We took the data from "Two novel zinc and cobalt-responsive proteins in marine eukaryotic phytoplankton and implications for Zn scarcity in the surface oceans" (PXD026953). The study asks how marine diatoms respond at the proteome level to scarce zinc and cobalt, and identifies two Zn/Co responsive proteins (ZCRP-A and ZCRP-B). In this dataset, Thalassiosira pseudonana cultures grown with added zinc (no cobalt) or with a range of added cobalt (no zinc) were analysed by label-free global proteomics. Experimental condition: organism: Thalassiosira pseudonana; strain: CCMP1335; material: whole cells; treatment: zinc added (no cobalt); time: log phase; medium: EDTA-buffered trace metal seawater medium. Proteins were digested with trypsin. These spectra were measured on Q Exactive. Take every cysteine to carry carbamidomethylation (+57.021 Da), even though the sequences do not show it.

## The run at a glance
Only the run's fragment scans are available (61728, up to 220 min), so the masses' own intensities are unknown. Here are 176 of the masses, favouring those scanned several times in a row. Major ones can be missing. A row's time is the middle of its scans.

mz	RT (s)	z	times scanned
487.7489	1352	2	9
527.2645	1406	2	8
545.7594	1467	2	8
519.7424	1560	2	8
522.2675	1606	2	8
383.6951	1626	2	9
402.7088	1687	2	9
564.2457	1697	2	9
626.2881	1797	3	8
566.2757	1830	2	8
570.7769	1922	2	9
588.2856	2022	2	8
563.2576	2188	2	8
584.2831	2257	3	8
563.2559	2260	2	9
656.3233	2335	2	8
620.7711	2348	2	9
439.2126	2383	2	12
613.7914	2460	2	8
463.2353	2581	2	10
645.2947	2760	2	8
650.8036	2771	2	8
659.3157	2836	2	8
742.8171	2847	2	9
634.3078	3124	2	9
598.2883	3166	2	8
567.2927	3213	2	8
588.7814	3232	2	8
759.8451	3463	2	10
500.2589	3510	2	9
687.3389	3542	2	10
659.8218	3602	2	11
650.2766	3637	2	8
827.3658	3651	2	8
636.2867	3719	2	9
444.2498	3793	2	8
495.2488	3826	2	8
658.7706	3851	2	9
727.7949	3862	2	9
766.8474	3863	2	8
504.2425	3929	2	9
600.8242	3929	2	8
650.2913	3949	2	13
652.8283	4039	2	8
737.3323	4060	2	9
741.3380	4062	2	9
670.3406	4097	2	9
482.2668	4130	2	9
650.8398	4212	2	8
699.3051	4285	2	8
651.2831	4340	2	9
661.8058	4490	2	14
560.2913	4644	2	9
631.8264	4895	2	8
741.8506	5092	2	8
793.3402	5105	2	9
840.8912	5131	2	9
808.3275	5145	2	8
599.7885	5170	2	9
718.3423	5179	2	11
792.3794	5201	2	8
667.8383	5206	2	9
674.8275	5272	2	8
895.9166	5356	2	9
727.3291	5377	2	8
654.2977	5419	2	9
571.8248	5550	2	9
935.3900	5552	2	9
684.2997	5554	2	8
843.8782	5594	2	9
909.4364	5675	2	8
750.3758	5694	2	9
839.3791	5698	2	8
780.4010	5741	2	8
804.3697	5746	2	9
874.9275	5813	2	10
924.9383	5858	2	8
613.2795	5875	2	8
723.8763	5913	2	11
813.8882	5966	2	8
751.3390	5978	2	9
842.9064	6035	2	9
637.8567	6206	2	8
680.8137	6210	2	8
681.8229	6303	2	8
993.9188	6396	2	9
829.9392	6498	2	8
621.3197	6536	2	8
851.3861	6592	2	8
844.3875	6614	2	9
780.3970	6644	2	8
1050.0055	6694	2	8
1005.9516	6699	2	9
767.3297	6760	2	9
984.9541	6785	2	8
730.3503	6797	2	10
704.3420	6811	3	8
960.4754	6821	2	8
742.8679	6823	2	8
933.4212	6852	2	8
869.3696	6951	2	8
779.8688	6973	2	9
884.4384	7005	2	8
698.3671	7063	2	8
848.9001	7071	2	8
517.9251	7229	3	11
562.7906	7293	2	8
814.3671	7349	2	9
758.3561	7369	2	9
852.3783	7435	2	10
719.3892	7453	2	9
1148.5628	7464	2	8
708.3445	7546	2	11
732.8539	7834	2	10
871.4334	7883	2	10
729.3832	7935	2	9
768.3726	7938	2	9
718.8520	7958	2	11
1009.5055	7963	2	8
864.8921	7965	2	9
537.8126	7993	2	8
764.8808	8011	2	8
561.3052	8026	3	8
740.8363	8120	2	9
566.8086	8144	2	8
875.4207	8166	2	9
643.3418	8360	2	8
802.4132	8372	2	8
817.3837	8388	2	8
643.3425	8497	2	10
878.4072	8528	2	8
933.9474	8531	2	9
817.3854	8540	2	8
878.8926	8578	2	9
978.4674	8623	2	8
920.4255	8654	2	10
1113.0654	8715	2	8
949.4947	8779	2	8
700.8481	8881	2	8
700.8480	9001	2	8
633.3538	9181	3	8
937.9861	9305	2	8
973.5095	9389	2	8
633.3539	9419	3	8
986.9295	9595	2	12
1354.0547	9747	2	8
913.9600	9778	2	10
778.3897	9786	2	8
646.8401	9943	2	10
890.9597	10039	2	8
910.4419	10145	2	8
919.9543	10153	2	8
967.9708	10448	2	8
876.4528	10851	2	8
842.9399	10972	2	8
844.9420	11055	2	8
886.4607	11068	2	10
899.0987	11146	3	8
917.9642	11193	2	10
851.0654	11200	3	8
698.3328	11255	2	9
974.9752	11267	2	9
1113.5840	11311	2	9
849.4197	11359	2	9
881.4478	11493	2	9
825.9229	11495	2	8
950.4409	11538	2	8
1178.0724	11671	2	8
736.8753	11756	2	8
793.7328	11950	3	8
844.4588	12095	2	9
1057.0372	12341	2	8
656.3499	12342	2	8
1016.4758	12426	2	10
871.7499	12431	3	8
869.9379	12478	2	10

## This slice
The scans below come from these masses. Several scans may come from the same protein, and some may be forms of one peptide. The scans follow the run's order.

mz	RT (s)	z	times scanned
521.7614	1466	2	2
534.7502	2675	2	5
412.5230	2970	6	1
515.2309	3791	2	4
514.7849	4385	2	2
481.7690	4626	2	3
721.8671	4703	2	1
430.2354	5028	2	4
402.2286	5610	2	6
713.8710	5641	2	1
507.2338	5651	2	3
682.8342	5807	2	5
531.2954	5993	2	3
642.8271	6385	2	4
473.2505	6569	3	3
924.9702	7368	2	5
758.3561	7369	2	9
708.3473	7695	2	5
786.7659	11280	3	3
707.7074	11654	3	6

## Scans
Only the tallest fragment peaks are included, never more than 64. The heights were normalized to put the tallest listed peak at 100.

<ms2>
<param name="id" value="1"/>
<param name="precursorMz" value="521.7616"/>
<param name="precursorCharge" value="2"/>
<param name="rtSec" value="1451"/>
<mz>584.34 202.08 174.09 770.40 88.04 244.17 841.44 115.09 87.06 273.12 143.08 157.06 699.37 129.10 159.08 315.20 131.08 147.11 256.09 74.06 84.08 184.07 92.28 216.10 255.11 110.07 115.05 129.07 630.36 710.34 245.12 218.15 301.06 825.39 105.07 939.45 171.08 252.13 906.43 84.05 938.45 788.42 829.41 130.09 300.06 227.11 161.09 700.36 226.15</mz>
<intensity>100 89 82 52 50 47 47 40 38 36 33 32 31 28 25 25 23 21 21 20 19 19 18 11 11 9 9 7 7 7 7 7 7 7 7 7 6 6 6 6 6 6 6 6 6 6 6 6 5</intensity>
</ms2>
Match: NSAADPATAPK, probability 99%
From: ornithine carbamoyltransferase (THAPSDRAFT_997, B8BT16, Thalassiosira pseudonana)
Explained peaks: T immonium (74.06), K-NH3 immonium (84.08), a1 (87.06), D immonium (88.04), internal-AA-CO (115.09), y1-H2O (129.10), y1-NH3 (130.09), internal-SA-CO (131.08), internal-AA (143.08), y1 (147.11), internal-SA (159.08), a2 (174.09), b2-H2O (184.07), b2 (202.08), y2-H2O (226.15), y2 (244.17), a3 (245.12), b3-H2O (255.11), b3-NH3 (256.09), b3 (273.12), y3 (315.20), y6 (584.34), y7 (699.37), y8 (770.40), y9 (841.44)

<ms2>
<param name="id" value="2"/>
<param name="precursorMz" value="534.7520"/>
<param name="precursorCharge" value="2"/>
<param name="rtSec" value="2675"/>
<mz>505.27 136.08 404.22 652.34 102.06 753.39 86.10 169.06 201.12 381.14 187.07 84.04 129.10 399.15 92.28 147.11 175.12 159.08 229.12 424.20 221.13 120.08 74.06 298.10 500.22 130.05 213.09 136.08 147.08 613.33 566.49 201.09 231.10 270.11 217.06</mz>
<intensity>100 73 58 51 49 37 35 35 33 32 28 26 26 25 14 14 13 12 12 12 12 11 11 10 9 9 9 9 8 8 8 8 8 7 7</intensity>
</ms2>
Match: EGETFTGTAR, probability 99%
From: dihydroxy-acid dehydratase (DAD1, B8C011, Thalassiosira pseudonana)
Explained peaks: T immonium (74.06), E-H2O immonium (84.04), a1 (102.06), F immonium (120.08), a2 (159.08), b2-H2O (169.06), y1 (175.12), b2 (187.07), internal-ET-H2O (213.09), internal-ET (231.10), b3-H2O (298.10), b4-H2O (399.15), y4 (404.22), y5 (505.27), y6 (652.34), y7 (753.39)

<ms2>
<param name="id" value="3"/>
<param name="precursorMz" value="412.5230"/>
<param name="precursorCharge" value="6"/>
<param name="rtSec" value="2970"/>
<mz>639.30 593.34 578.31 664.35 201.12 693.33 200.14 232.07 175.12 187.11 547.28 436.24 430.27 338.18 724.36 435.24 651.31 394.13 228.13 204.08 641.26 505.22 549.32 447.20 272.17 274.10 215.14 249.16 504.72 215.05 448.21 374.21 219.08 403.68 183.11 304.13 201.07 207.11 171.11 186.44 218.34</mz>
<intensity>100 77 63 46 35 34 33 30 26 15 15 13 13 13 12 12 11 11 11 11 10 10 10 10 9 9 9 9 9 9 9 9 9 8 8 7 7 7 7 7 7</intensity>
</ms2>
Match: unidentified

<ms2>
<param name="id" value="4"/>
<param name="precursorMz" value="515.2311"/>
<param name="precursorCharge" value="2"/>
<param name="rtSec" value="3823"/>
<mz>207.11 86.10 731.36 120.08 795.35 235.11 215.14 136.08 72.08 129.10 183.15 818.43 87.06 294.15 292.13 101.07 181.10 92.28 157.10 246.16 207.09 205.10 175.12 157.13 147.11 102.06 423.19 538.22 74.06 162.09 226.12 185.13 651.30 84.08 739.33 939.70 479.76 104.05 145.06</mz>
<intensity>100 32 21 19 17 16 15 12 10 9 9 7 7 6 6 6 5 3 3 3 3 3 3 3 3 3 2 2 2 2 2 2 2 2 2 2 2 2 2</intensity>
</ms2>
Match: SFGSLDEM(+15.99)K, probability 99%
From: Superoxide dismutase (THAPSDRAFT_32874, B8BXP6, Thalassiosira pseudonana)
Explained peaks: K-NH3 immonium (84.08), L/I immonium (86.10), E immonium (102.06), M immonium (104.05), F immonium (120.08), y1-H2O (129.10), internal-GS (145.06), y1 (147.11), a2 (207.11), b2 (235.11), b3 (292.13), y2 (294.15), y3 (423.19), y4 (538.22), y5 (651.30), y7-CH4SO (731.36), y7 (795.35)

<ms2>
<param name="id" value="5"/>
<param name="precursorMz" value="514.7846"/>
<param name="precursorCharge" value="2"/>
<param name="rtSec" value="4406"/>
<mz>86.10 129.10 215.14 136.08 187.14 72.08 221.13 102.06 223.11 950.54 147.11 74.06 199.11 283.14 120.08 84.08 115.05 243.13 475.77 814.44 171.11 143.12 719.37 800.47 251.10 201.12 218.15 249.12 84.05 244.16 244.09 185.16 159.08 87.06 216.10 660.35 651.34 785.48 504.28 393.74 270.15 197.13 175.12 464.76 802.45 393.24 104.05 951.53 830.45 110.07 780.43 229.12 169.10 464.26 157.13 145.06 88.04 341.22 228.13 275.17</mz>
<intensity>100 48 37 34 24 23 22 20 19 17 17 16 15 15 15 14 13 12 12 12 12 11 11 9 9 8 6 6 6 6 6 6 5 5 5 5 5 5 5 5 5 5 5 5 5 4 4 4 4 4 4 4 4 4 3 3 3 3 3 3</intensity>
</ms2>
Match: TPAVAELEAK, probability 98%
From: dihydroxy-acid dehydratase (DAD1, B8C011, Thalassiosira pseudonana)
Explained peaks: V immonium (72.08), a1 (74.06), E-H2O immonium (84.05), K-NH3 immonium (84.08), L/I immonium (86.10), E immonium (102.06), y1-H2O (129.10), y1 (147.11), a2 (171.11), b2 (199.11), y2-NH3 (201.12), y2 (218.15), b3 (270.15), y9^2 (464.26), y6 (660.35), y8 (830.45)

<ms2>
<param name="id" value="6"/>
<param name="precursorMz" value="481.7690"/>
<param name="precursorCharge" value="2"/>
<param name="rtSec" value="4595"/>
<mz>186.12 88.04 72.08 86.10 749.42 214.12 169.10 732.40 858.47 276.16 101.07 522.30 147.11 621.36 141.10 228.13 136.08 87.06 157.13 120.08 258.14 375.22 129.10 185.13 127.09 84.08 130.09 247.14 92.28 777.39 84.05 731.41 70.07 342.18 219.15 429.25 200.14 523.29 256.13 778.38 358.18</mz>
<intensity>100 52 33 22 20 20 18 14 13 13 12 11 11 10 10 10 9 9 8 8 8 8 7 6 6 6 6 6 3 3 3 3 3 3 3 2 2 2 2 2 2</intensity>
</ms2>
Match: NVQVFVEK, probability 99%
From: Photosystem I P700 chlorophyll a apoprotein A1 (psaA, A0T0M8, Thalassiosira pseudonana)
Explained peaks: V immonium (72.08), E-H2O immonium (84.05), K-NH3 immonium (84.08), a1 (87.06), Q immonium (101.07), F immonium (120.08), y1-H2O (129.10), y1-NH3 (130.09), y1 (147.11), a2 (186.12), internal-VQ-CO (200.14), b2 (214.12), internal-VF-CO (219.15), internal-VQ (228.13), internal-VF (247.14), y2-H2O (258.14), y2 (276.16), b3 (342.18), y3 (375.22), y4 (522.30), y5 (621.36), y6-H2O (731.41), y6-NH3 (732.40), y6 (749.42)

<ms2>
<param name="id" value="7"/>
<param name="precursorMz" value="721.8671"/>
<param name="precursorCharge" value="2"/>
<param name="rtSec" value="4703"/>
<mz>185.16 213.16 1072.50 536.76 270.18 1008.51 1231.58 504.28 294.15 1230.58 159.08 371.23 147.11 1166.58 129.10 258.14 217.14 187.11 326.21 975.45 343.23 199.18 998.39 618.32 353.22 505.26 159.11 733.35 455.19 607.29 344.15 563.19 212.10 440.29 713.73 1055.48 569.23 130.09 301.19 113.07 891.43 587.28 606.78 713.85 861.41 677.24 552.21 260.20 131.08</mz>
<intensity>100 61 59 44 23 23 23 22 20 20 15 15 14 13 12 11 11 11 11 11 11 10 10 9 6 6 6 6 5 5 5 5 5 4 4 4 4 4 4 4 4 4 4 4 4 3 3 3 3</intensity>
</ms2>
Match: LVGTPNQDNPLM(+15.99)K, probability 98%
From: Superoxide dismutase (THAPSDRAFT_32874, B8BXP6, Thalassiosira pseudonana)
Explained peaks: y1-H2O (129.10), y1-NH3 (130.09), internal-GT-CO (131.08), y1 (147.11), internal-GT (159.08), a2 (185.16), internal-PN (212.10), b2 (213.16), internal-VGT (258.14), b3 (270.18), y2 (294.15), a4 (343.23), b4-H2O (353.22), b4 (371.23), y4-CH4SO (440.29), internal-PNQD (455.19), y4 (504.28), y9^2 (536.76), internal-PNQDN (569.23), y10^2 (587.28), y5 (618.32), y6 (733.35), y7 (861.41), y8 (975.45), y9-CH4SO (1008.51), y9-NH3 (1055.48), y9 (1072.50), y11-CH4SO (1166.58), y11 (1230.58), y11 M+1 (1231.58)

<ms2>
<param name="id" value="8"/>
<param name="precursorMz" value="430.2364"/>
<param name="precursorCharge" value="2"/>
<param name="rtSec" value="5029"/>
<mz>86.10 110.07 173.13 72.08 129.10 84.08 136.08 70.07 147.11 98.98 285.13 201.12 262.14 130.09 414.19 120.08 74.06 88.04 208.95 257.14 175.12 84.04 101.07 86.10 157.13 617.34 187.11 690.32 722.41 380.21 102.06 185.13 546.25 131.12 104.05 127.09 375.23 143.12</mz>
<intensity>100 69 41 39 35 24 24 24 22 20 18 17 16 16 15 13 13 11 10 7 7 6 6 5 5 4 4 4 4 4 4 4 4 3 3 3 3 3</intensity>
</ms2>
Match: HFISIDK, probability 80%; or other, probability 20%
From: ornithine carbamoyltransferase (THAPSDRAFT_997, B8BT16, Thalassiosira pseudonana), if the peptide is right
Explained peaks: K-NH3 immonium (84.08), L/I immonium (86.10), D immonium (88.04), H immonium (110.07), F immonium (120.08), y1-H2O (129.10), y1-NH3 (130.09), y1 (147.11), internal-IS-CO (173.13), internal-IS (201.12), a2 (257.14), y2 (262.14), b2 (285.13), y3 (375.23), b3-H2O (380.21), y6 (722.41)

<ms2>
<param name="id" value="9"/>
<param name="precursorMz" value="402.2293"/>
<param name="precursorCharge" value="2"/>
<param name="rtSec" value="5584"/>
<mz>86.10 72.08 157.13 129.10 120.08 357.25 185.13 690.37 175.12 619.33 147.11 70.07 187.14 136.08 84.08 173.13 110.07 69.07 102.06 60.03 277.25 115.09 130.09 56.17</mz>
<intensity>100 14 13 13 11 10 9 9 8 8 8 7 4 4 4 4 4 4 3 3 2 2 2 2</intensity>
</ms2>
Match: IAMMPIK, probability 90%
From: Photosystem I P700 chlorophyll a apoprotein A1 (psaA, A0T0M8, Thalassiosira pseudonana)
Explained peaks: P immonium (70.07), K-NH3 immonium (84.08), L/I immonium (86.10), y1-H2O (129.10), y1-NH3 (130.09), y1 (147.11), a2 (157.13), b2 (185.13), y3 (357.25), y5 (619.33), y6 (690.37)

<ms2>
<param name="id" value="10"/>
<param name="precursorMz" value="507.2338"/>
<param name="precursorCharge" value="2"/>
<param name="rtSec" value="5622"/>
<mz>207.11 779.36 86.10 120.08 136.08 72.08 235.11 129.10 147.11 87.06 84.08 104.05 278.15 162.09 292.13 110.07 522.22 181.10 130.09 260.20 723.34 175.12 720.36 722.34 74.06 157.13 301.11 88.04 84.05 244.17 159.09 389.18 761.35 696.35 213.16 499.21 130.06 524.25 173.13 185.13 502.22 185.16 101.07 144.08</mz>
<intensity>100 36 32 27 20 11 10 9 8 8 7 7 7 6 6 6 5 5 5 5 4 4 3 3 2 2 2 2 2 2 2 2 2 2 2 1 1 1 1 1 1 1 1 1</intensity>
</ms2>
Compared with scan 4, this peptide measures about 15.99 Da lighter. Shared peaks include scan 4's b2, b3 and y1. Shifted by that mass: scan 4's y2 to 278.15, y4 to 522.22, y7 to 779.36.
Match: SFGSLDEMK, probability 99%
From: Superoxide dismutase (THAPSDRAFT_32874, B8BXP6, Thalassiosira pseudonana)
Explained peaks: E-H2O immonium (84.05), K-NH3 immonium (84.08), L/I immonium (86.10), D immonium (88.04), M immonium (104.05), F immonium (120.08), y1-H2O (129.10), y1-NH3 (130.09), y1 (147.11), a2 (207.11), b2 (235.11), y2 (278.15), b3 (292.13), y3-H2O (389.18), y4 (522.22), y6 (722.34), y7-H2O (761.35), y7 (779.36)

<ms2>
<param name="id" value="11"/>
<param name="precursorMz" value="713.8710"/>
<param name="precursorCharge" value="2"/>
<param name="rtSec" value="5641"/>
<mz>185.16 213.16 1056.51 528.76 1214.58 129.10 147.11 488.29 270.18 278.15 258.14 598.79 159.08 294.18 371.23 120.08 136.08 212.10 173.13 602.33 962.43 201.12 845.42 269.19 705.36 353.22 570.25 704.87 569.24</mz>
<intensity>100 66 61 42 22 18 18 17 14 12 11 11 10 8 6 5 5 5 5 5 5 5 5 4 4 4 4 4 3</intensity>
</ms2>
Relative to scan 7, the neutral mass is about 15.99 Da lighter. The peaks in common include that scan's b2, b3, b4 and y1. Shifted by that mass: that scan's y2 to 278.15, y4 to 488.29, y5 to 602.33, y7 to 845.42, y9 to 1056.51.
Match: LVGTPNQDNPLMK, probability 98%
From: Superoxide dismutase (THAPSDRAFT_32874, B8BXP6, Thalassiosira pseudonana)
Explained peaks: y1-H2O (129.10), y1 (147.11), internal-GT (159.08), a2 (185.16), internal-PN (212.10), b2 (213.16), internal-VGT (258.14), b3 (270.18), y2 (278.15), b4-H2O (353.22), b4 (371.23), y4 (488.29), y9^2 (528.76), y11-H2O^2 (598.79), y5 (602.33), parent-H2O^2 (704.87), parent-NH3^2 (705.36), y7 (845.42), y9 (1056.51), y11 (1214.58)

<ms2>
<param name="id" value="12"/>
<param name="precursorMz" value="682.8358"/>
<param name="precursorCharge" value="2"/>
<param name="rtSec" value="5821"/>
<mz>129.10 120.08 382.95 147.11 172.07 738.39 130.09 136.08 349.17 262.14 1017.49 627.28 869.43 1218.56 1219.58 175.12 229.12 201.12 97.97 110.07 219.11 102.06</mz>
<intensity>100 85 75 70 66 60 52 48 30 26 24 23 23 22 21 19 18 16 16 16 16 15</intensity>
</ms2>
Match: ALGRPQDMFSDK, probability 90%
From: Photosystem I P700 chlorophyll a apoprotein A1 (psaA, A0T0M8, Thalassiosira pseudonana)
Explained peaks: F immonium (120.08), y1-H2O (129.10), y1-NH3 (130.09), y1 (147.11), y2 (262.14), y3 (349.17), y5 (627.28), b7 (738.39), b8 (869.43), b11 (1218.56)

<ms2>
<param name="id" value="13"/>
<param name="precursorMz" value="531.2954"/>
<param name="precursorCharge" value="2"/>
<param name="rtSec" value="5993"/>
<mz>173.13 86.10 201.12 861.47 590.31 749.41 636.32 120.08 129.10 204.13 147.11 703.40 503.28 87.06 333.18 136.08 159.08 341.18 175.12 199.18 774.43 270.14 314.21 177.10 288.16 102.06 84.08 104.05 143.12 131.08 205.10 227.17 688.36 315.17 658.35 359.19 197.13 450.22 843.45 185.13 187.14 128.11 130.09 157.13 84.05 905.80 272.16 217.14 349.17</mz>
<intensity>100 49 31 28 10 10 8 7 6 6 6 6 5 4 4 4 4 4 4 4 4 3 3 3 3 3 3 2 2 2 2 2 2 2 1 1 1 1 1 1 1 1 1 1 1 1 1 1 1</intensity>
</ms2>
Match: SISALSGLEGK, probability 99%
From: ornithine carbamoyltransferase (THAPSDRAFT_997, B8BT16, Thalassiosira pseudonana)
Explained peaks: E-H2O immonium (84.05), K-NH3 immonium (84.08), L/I immonium (86.10), E immonium (102.06), y1-H2O (129.10), y1-NH3 (130.09), internal-SA-CO (131.08), y1 (147.11), internal-AL-CO (157.13), internal-SA (159.08), a2 (173.13), internal-AL (185.13), b2 (201.12), y2 (204.13), b3-H2O (270.14), b3 (288.16), y3-H2O (315.17), y3 (333.18), b4-H2O (341.18), b4 (359.19), y5 (503.28), y6 (590.31), y7 (703.40), y8 (774.43), y9 (861.47)

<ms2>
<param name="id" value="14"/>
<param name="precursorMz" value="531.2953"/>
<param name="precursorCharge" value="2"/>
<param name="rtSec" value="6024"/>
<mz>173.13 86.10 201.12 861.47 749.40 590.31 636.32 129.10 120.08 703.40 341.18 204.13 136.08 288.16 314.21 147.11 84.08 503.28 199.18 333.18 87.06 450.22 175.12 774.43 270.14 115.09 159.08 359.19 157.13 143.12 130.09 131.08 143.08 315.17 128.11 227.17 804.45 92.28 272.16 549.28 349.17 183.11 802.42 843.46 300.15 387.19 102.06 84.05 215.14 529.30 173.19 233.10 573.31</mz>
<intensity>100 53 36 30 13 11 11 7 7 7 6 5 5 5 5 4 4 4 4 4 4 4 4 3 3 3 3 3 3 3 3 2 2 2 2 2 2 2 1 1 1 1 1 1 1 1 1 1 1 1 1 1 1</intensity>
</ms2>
Same precursor as scan 13. Recurring here: scan 13's y1, y2, y3, y5, y6, y7, y8 and y9.
Match: SISALSGLEGK, probability 99%
From: ornithine carbamoyltransferase (THAPSDRAFT_997, B8BT16, Thalassiosira pseudonana)
Explained peaks: E-H2O immonium (84.05), K-NH3 immonium (84.08), L/I immonium (86.10), E immonium (102.06), y1-H2O (129.10), y1-NH3 (130.09), internal-SA-CO (131.08), y1 (147.11), internal-SA (159.08), a2 (173.13), b2-H2O (183.11), b2 (201.12), y2 (204.13), b3-H2O (270.14), internal-ISA (272.16), b3 (288.16), internal-GLE (300.15), y3-H2O (315.17), y3 (333.18), b4-H2O (341.18), b4 (359.19), internal-SGLE (387.19), y5 (503.28), y6 (590.31), y7 (703.40), y8 (774.43), y9-H2O (843.46), y9 (861.47)

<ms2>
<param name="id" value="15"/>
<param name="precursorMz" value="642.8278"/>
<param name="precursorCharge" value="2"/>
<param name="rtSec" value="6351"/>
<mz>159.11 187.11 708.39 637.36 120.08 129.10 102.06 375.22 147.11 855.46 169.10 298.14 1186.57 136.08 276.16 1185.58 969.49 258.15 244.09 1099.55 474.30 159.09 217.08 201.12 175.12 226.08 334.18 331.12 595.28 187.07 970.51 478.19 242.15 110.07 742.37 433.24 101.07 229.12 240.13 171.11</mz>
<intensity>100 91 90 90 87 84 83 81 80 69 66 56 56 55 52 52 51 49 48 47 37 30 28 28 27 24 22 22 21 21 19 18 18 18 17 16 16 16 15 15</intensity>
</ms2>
Match: VSENFAYVVEK, probability 99%
From: Superoxide dismutase (THAPSDRAFT_32874, B8BXP6, Thalassiosira pseudonana)
Explained peaks: E immonium (102.06), F immonium (120.08), y1-H2O (129.10), Y immonium (136.08), y1 (147.11), a2 (159.11), b2-H2O (169.10), b2 (187.11), internal-VE-CO (201.12), internal-SE (217.08), internal-EN-H2O (226.08), internal-VE (229.12), internal-EN (244.09), y2-H2O (258.15), y2 (276.16), b3-H2O (298.14), internal-SEN (331.12), internal-AYV (334.18), y3 (375.22), internal-AYVV (433.24), internal-SENF (478.19), y5 (637.36), y6 (708.39), y7 (855.46), y10 (1185.58)

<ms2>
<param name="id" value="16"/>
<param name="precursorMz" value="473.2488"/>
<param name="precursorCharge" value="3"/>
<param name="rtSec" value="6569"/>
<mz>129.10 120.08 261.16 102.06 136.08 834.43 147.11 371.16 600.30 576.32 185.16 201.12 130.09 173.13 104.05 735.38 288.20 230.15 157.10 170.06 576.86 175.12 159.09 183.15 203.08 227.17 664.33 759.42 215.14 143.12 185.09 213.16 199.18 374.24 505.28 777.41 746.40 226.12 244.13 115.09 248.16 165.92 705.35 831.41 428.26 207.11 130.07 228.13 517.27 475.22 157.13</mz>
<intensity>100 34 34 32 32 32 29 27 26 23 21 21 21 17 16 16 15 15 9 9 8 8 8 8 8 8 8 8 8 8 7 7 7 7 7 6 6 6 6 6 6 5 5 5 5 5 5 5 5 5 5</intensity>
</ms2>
Match: TKPSADLEAMINK, probability 99%
From: Superoxide dismutase (THAPSDRAFT_32874, B8BXP6, Thalassiosira pseudonana)
Explained peaks: E immonium (102.06), M immonium (104.05), y1-H2O (129.10), y1-NH3 (130.09), y1 (147.11), b2 (230.15), y2-NH3 (244.13), y2 (261.16), internal-PSAD (371.16), y3 (374.24), y4 (505.28), y5 (576.32), b6 (600.30), y6 (705.35)

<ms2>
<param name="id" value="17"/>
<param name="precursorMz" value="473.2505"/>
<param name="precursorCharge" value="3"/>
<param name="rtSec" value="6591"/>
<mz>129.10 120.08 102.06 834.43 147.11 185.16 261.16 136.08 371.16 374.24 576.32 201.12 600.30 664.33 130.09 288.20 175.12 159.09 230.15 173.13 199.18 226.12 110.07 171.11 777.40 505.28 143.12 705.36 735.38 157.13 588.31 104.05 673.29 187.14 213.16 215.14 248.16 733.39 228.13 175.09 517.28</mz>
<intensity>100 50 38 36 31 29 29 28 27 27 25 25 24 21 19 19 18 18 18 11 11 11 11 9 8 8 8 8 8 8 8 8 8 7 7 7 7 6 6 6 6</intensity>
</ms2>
Same precursor as scan 16 and at about the same time. The peaks in common include scan 16's b2, b6, y1, y2, y3, y4, y5 and y6.
Match: TKPSADLEAMINK, probability 99%
From: Superoxide dismutase (THAPSDRAFT_32874, B8BXP6, Thalassiosira pseudonana)
Explained peaks: E immonium (102.06), M immonium (104.05), y1-H2O (129.10), y1-NH3 (130.09), y1 (147.11), b2 (230.15), y2 (261.16), internal-PSAD (371.16), y3 (374.24), y4 (505.28), y5 (576.32), b6 (600.30), y6 (705.36)

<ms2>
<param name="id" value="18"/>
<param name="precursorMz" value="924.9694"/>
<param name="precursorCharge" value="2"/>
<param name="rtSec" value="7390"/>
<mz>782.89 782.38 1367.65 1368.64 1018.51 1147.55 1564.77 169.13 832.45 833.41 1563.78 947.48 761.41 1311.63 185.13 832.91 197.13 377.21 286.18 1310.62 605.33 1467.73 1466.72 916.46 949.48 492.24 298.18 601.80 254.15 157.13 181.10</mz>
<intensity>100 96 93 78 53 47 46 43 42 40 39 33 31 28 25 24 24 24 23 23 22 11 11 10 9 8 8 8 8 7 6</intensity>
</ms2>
Match: IATPVGYEADAGVLDTTR, probability 99%
From: ornithine carbamoyltransferase (THAPSDRAFT_997, B8BT16, Thalassiosira pseudonana)
Explained peaks: a2 (157.13), internal-PV-CO (169.13), b2 (185.13), internal-PV (197.13), internal-PVG (254.15), b3 (286.18), internal-TPV (298.18), y3 (377.21), y4 (492.24), y5 (605.33), y7 (761.41), y15^2 (782.38), y15^2 M+1 (782.89), y8 (832.45), y16^2 (832.91), y16^2 M+1 (833.41), parent-NH3^2 (916.46), y9 (947.48), y10 (1018.51), y11 (1147.55), y12 (1310.62), y12 M+1 (1311.63), y13 (1367.65), y14 (1466.72), y14 M+1 (1467.73), y15 (1563.78), y15 M+1 (1564.77)

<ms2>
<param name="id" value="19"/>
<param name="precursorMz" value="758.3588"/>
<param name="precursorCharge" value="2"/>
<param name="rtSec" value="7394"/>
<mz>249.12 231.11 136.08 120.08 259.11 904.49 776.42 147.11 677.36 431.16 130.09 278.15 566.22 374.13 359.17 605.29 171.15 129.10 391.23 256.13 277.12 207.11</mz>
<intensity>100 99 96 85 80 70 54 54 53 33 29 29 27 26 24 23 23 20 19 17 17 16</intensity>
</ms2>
Match: EFDGYQVNATLMK, probability 99%
From: ornithine carbamoyltransferase (THAPSDRAFT_997, B8BT16, Thalassiosira pseudonana)
Explained peaks: F immonium (120.08), y1-H2O (129.10), y1-NH3 (130.09), Y immonium (136.08), y1 (147.11), a2 (249.12), b2-H2O (259.11), b2 (277.12), y2 (278.15), b3-H2O (374.13), y3 (391.23), b4-H2O (431.16), y6 (677.36), y7 (776.42), y8 (904.49)

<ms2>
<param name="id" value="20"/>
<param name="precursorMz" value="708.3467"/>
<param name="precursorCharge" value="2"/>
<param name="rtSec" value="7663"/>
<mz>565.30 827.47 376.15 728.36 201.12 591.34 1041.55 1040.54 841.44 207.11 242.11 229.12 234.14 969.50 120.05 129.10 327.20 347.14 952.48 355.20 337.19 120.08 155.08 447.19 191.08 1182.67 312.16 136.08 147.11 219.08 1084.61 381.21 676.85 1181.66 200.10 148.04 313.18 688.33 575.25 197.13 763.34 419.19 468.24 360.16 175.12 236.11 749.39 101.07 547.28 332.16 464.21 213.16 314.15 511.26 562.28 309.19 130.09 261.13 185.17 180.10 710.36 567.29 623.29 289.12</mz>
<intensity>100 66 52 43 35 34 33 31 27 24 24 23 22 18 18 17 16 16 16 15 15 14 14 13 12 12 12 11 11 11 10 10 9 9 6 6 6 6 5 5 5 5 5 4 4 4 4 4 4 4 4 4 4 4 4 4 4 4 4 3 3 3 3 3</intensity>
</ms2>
Match: DLM(+15.99)AQLYPSFSK, probability 99%
From: Photosystem I P700 chlorophyll a apoprotein A1 (psaA, A0T0M8, Thalassiosira pseudonana)
Explained peaks: Q immonium (101.07), F immonium (120.08), y1-H2O (129.10), y1-NH3 (130.09), Y immonium (136.08), y1 (147.11), internal-M(+15.99)A-CO (191.08), internal-AQ (200.10), a2 (201.12), internal-M(+15.99)A (219.08), b2 (229.12), y2 (234.14), internal-LM(+15.99) (261.13), b3-CH4SO (312.16), internal-AQL (313.18), internal-PSF-H2O (314.15), internal-PSF (332.16), internal-M(+15.99)AQ (347.14), b3 (376.15), y3 (381.21), internal-PSFS (419.19), b4 (447.19), y4 (468.24), y5 (565.30), b5 (575.25), b6 (688.33), y6 (728.36), y7 (841.44), y8-NH3 (952.48), y8 (969.50), y9 (1040.54), y9 M+1 (1041.55)

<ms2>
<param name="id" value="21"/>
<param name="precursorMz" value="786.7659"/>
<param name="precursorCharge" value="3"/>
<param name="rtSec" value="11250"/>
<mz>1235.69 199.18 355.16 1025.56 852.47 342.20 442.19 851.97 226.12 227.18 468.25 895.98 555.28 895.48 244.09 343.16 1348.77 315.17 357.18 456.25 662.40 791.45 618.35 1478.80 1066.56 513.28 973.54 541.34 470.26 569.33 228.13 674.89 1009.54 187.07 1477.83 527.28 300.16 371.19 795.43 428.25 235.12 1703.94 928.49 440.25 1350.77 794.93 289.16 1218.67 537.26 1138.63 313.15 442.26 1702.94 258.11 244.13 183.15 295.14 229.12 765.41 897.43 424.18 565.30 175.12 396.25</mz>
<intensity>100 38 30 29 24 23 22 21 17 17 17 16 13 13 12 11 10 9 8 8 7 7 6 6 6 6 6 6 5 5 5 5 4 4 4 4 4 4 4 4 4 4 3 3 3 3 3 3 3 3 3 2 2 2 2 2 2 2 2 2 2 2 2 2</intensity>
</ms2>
Match: LLDAGVSPQEIPLPHEFLINR, probability 99%
From: Photosystem I P700 chlorophyll a apoprotein A1 (psaA, A0T0M8, Thalassiosira pseudonana)
Explained peaks: y1 (175.12), internal-DA (187.07), a2 (199.18), internal-PQ (226.12), b2 (227.18), internal-IN (228.13), internal-LD (229.12), internal-PH (235.12), internal-DAG (244.09), internal-GVS (244.13), internal-QE (258.11), y2 (289.16), internal-SPQ-H2O (295.14), internal-LDA (300.16), internal-SPQ (313.15), internal-AGVS (315.17), b3 (342.20), internal-DAGV (343.16), internal-PQE (355.16), internal-LDAG (357.18), internal-QEI (371.19), internal-SPQE (442.19), y7-NH3^2 (456.25), internal-PQEI (468.25), b5 (470.26), y8^2 (513.28), a6 (541.34), b6 (569.33), y10^2 (618.35), y5 (662.40), y11^2 (674.89), y6 (791.45), y13-NH3^2 (794.93), y13-NH3^2 M+1 (795.43), y14^2 (851.97), y14^2 M+1 (852.47), y15^2 (895.48), y15^2 M+1 (895.98), y7 (928.49), y17^2 (973.54), y8 (1025.56), y19^2 (1066.56), y9 (1138.63), y10-NH3 (1218.67), y10 (1235.69), y11 (1348.77), y12 (1477.83), y14 (1702.94), y14 M+1 (1703.94)

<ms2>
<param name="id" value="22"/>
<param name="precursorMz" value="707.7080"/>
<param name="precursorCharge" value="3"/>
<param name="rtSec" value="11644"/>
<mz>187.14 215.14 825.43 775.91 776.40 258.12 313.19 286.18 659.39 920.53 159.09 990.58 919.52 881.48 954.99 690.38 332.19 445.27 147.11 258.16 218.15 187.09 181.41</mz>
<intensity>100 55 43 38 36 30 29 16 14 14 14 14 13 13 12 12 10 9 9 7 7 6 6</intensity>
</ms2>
Match: TLAWVGDGNNVLHDLALGGAK, probability 90%
From: ornithine carbamoyltransferase (THAPSDRAFT_997, B8BT16, Thalassiosira pseudonana)
Explained peaks: y1 (147.11), W immonium (159.09), a2 (187.14), b2 (215.14), y2 (218.15), internal-AW (258.12), b3 (286.18), y4 (332.19), y5 (445.27), y16^2 (775.91), y17^2 (825.43), y9 (881.48)

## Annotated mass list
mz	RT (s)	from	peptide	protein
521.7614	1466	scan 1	NSAADPATAPK	ornithine carbamoyltransferase (B8BT16)
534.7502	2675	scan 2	EGETFTGTAR	DAD1
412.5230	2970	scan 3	no label	-
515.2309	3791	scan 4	SFGSLDEM(+15.99)K	Superoxide dismutase (B8BXP6)
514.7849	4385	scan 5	TPAVAELEAK	DAD1
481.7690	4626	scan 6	NVQVFVEK	psaA
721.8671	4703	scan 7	LVGTPNQDNPLM(+15.99)K	Superoxide dismutase (B8BXP6)
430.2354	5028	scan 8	HFISIDK (uncertain)	ornithine carbamoyltransferase (B8BT16), if the peptide is right
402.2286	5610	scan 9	IAMMPIK	psaA
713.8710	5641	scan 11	LVGTPNQDNPLMK	Superoxide dismutase (B8BXP6)
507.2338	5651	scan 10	SFGSLDEMK	Superoxide dismutase (B8BXP6)
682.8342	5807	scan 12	ALGRPQDMFSDK	psaA
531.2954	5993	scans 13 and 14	SISALSGLEGK	ornithine carbamoyltransferase (B8BT16)
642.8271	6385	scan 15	VSENFAYVVEK	Superoxide dismutase (B8BXP6)
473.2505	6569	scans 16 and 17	TKPSADLEAMINK	Superoxide dismutase (B8BXP6)
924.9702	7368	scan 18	IATPVGYEADAGVLDTTR	ornithine carbamoyltransferase (B8BT16)
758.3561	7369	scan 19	EFDGYQVNATLMK	ornithine carbamoyltransferase (B8BT16)
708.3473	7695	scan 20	DLM(+15.99)AQLYPSFSK	psaA
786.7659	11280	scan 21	LLDAGVSPQEIPLPHEFLINR	psaA
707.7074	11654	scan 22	TLAWVGDGNNVLHDLALGGAK	ornithine carbamoyltransferase (B8BT16)

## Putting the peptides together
- Scans 1, 13, 14, 18, 19 and 22: 5 peptides of ornithine carbamoyltransferase (THAPSDRAFT_997, B8BT16, Thalassiosira pseudonana). These scans cover residues 31-41, 71-81, 196-216, 223-240 and 287-299 of its 352 residues. Scan 8 may belong here too.
- Scans 2 and 5: 2 peptides of dihydroxy-acid dehydratase (DAD1, B8C011, Thalassiosira pseudonana). These scans cover residues 448-457 and 624-633 of its 640 residues.
- Scans 4, 7, 10, 11, 15, 16 and 17: 4 peptides of Superoxide dismutase (THAPSDRAFT_32874, B8BXP6, Thalassiosira pseudonana). These scans cover residues 117-138, 169-181 and 225-235 of its 243 residues.
- Scans 6, 9, 12, 20 and 21: 5 peptides of Photosystem I P700 chlorophyll a apoprotein A1 (psaA, A0T0M8, Thalassiosira pseudonana). These scans cover residues 12-19, 227-259, 464-475 and 521-527 of its 752 residues.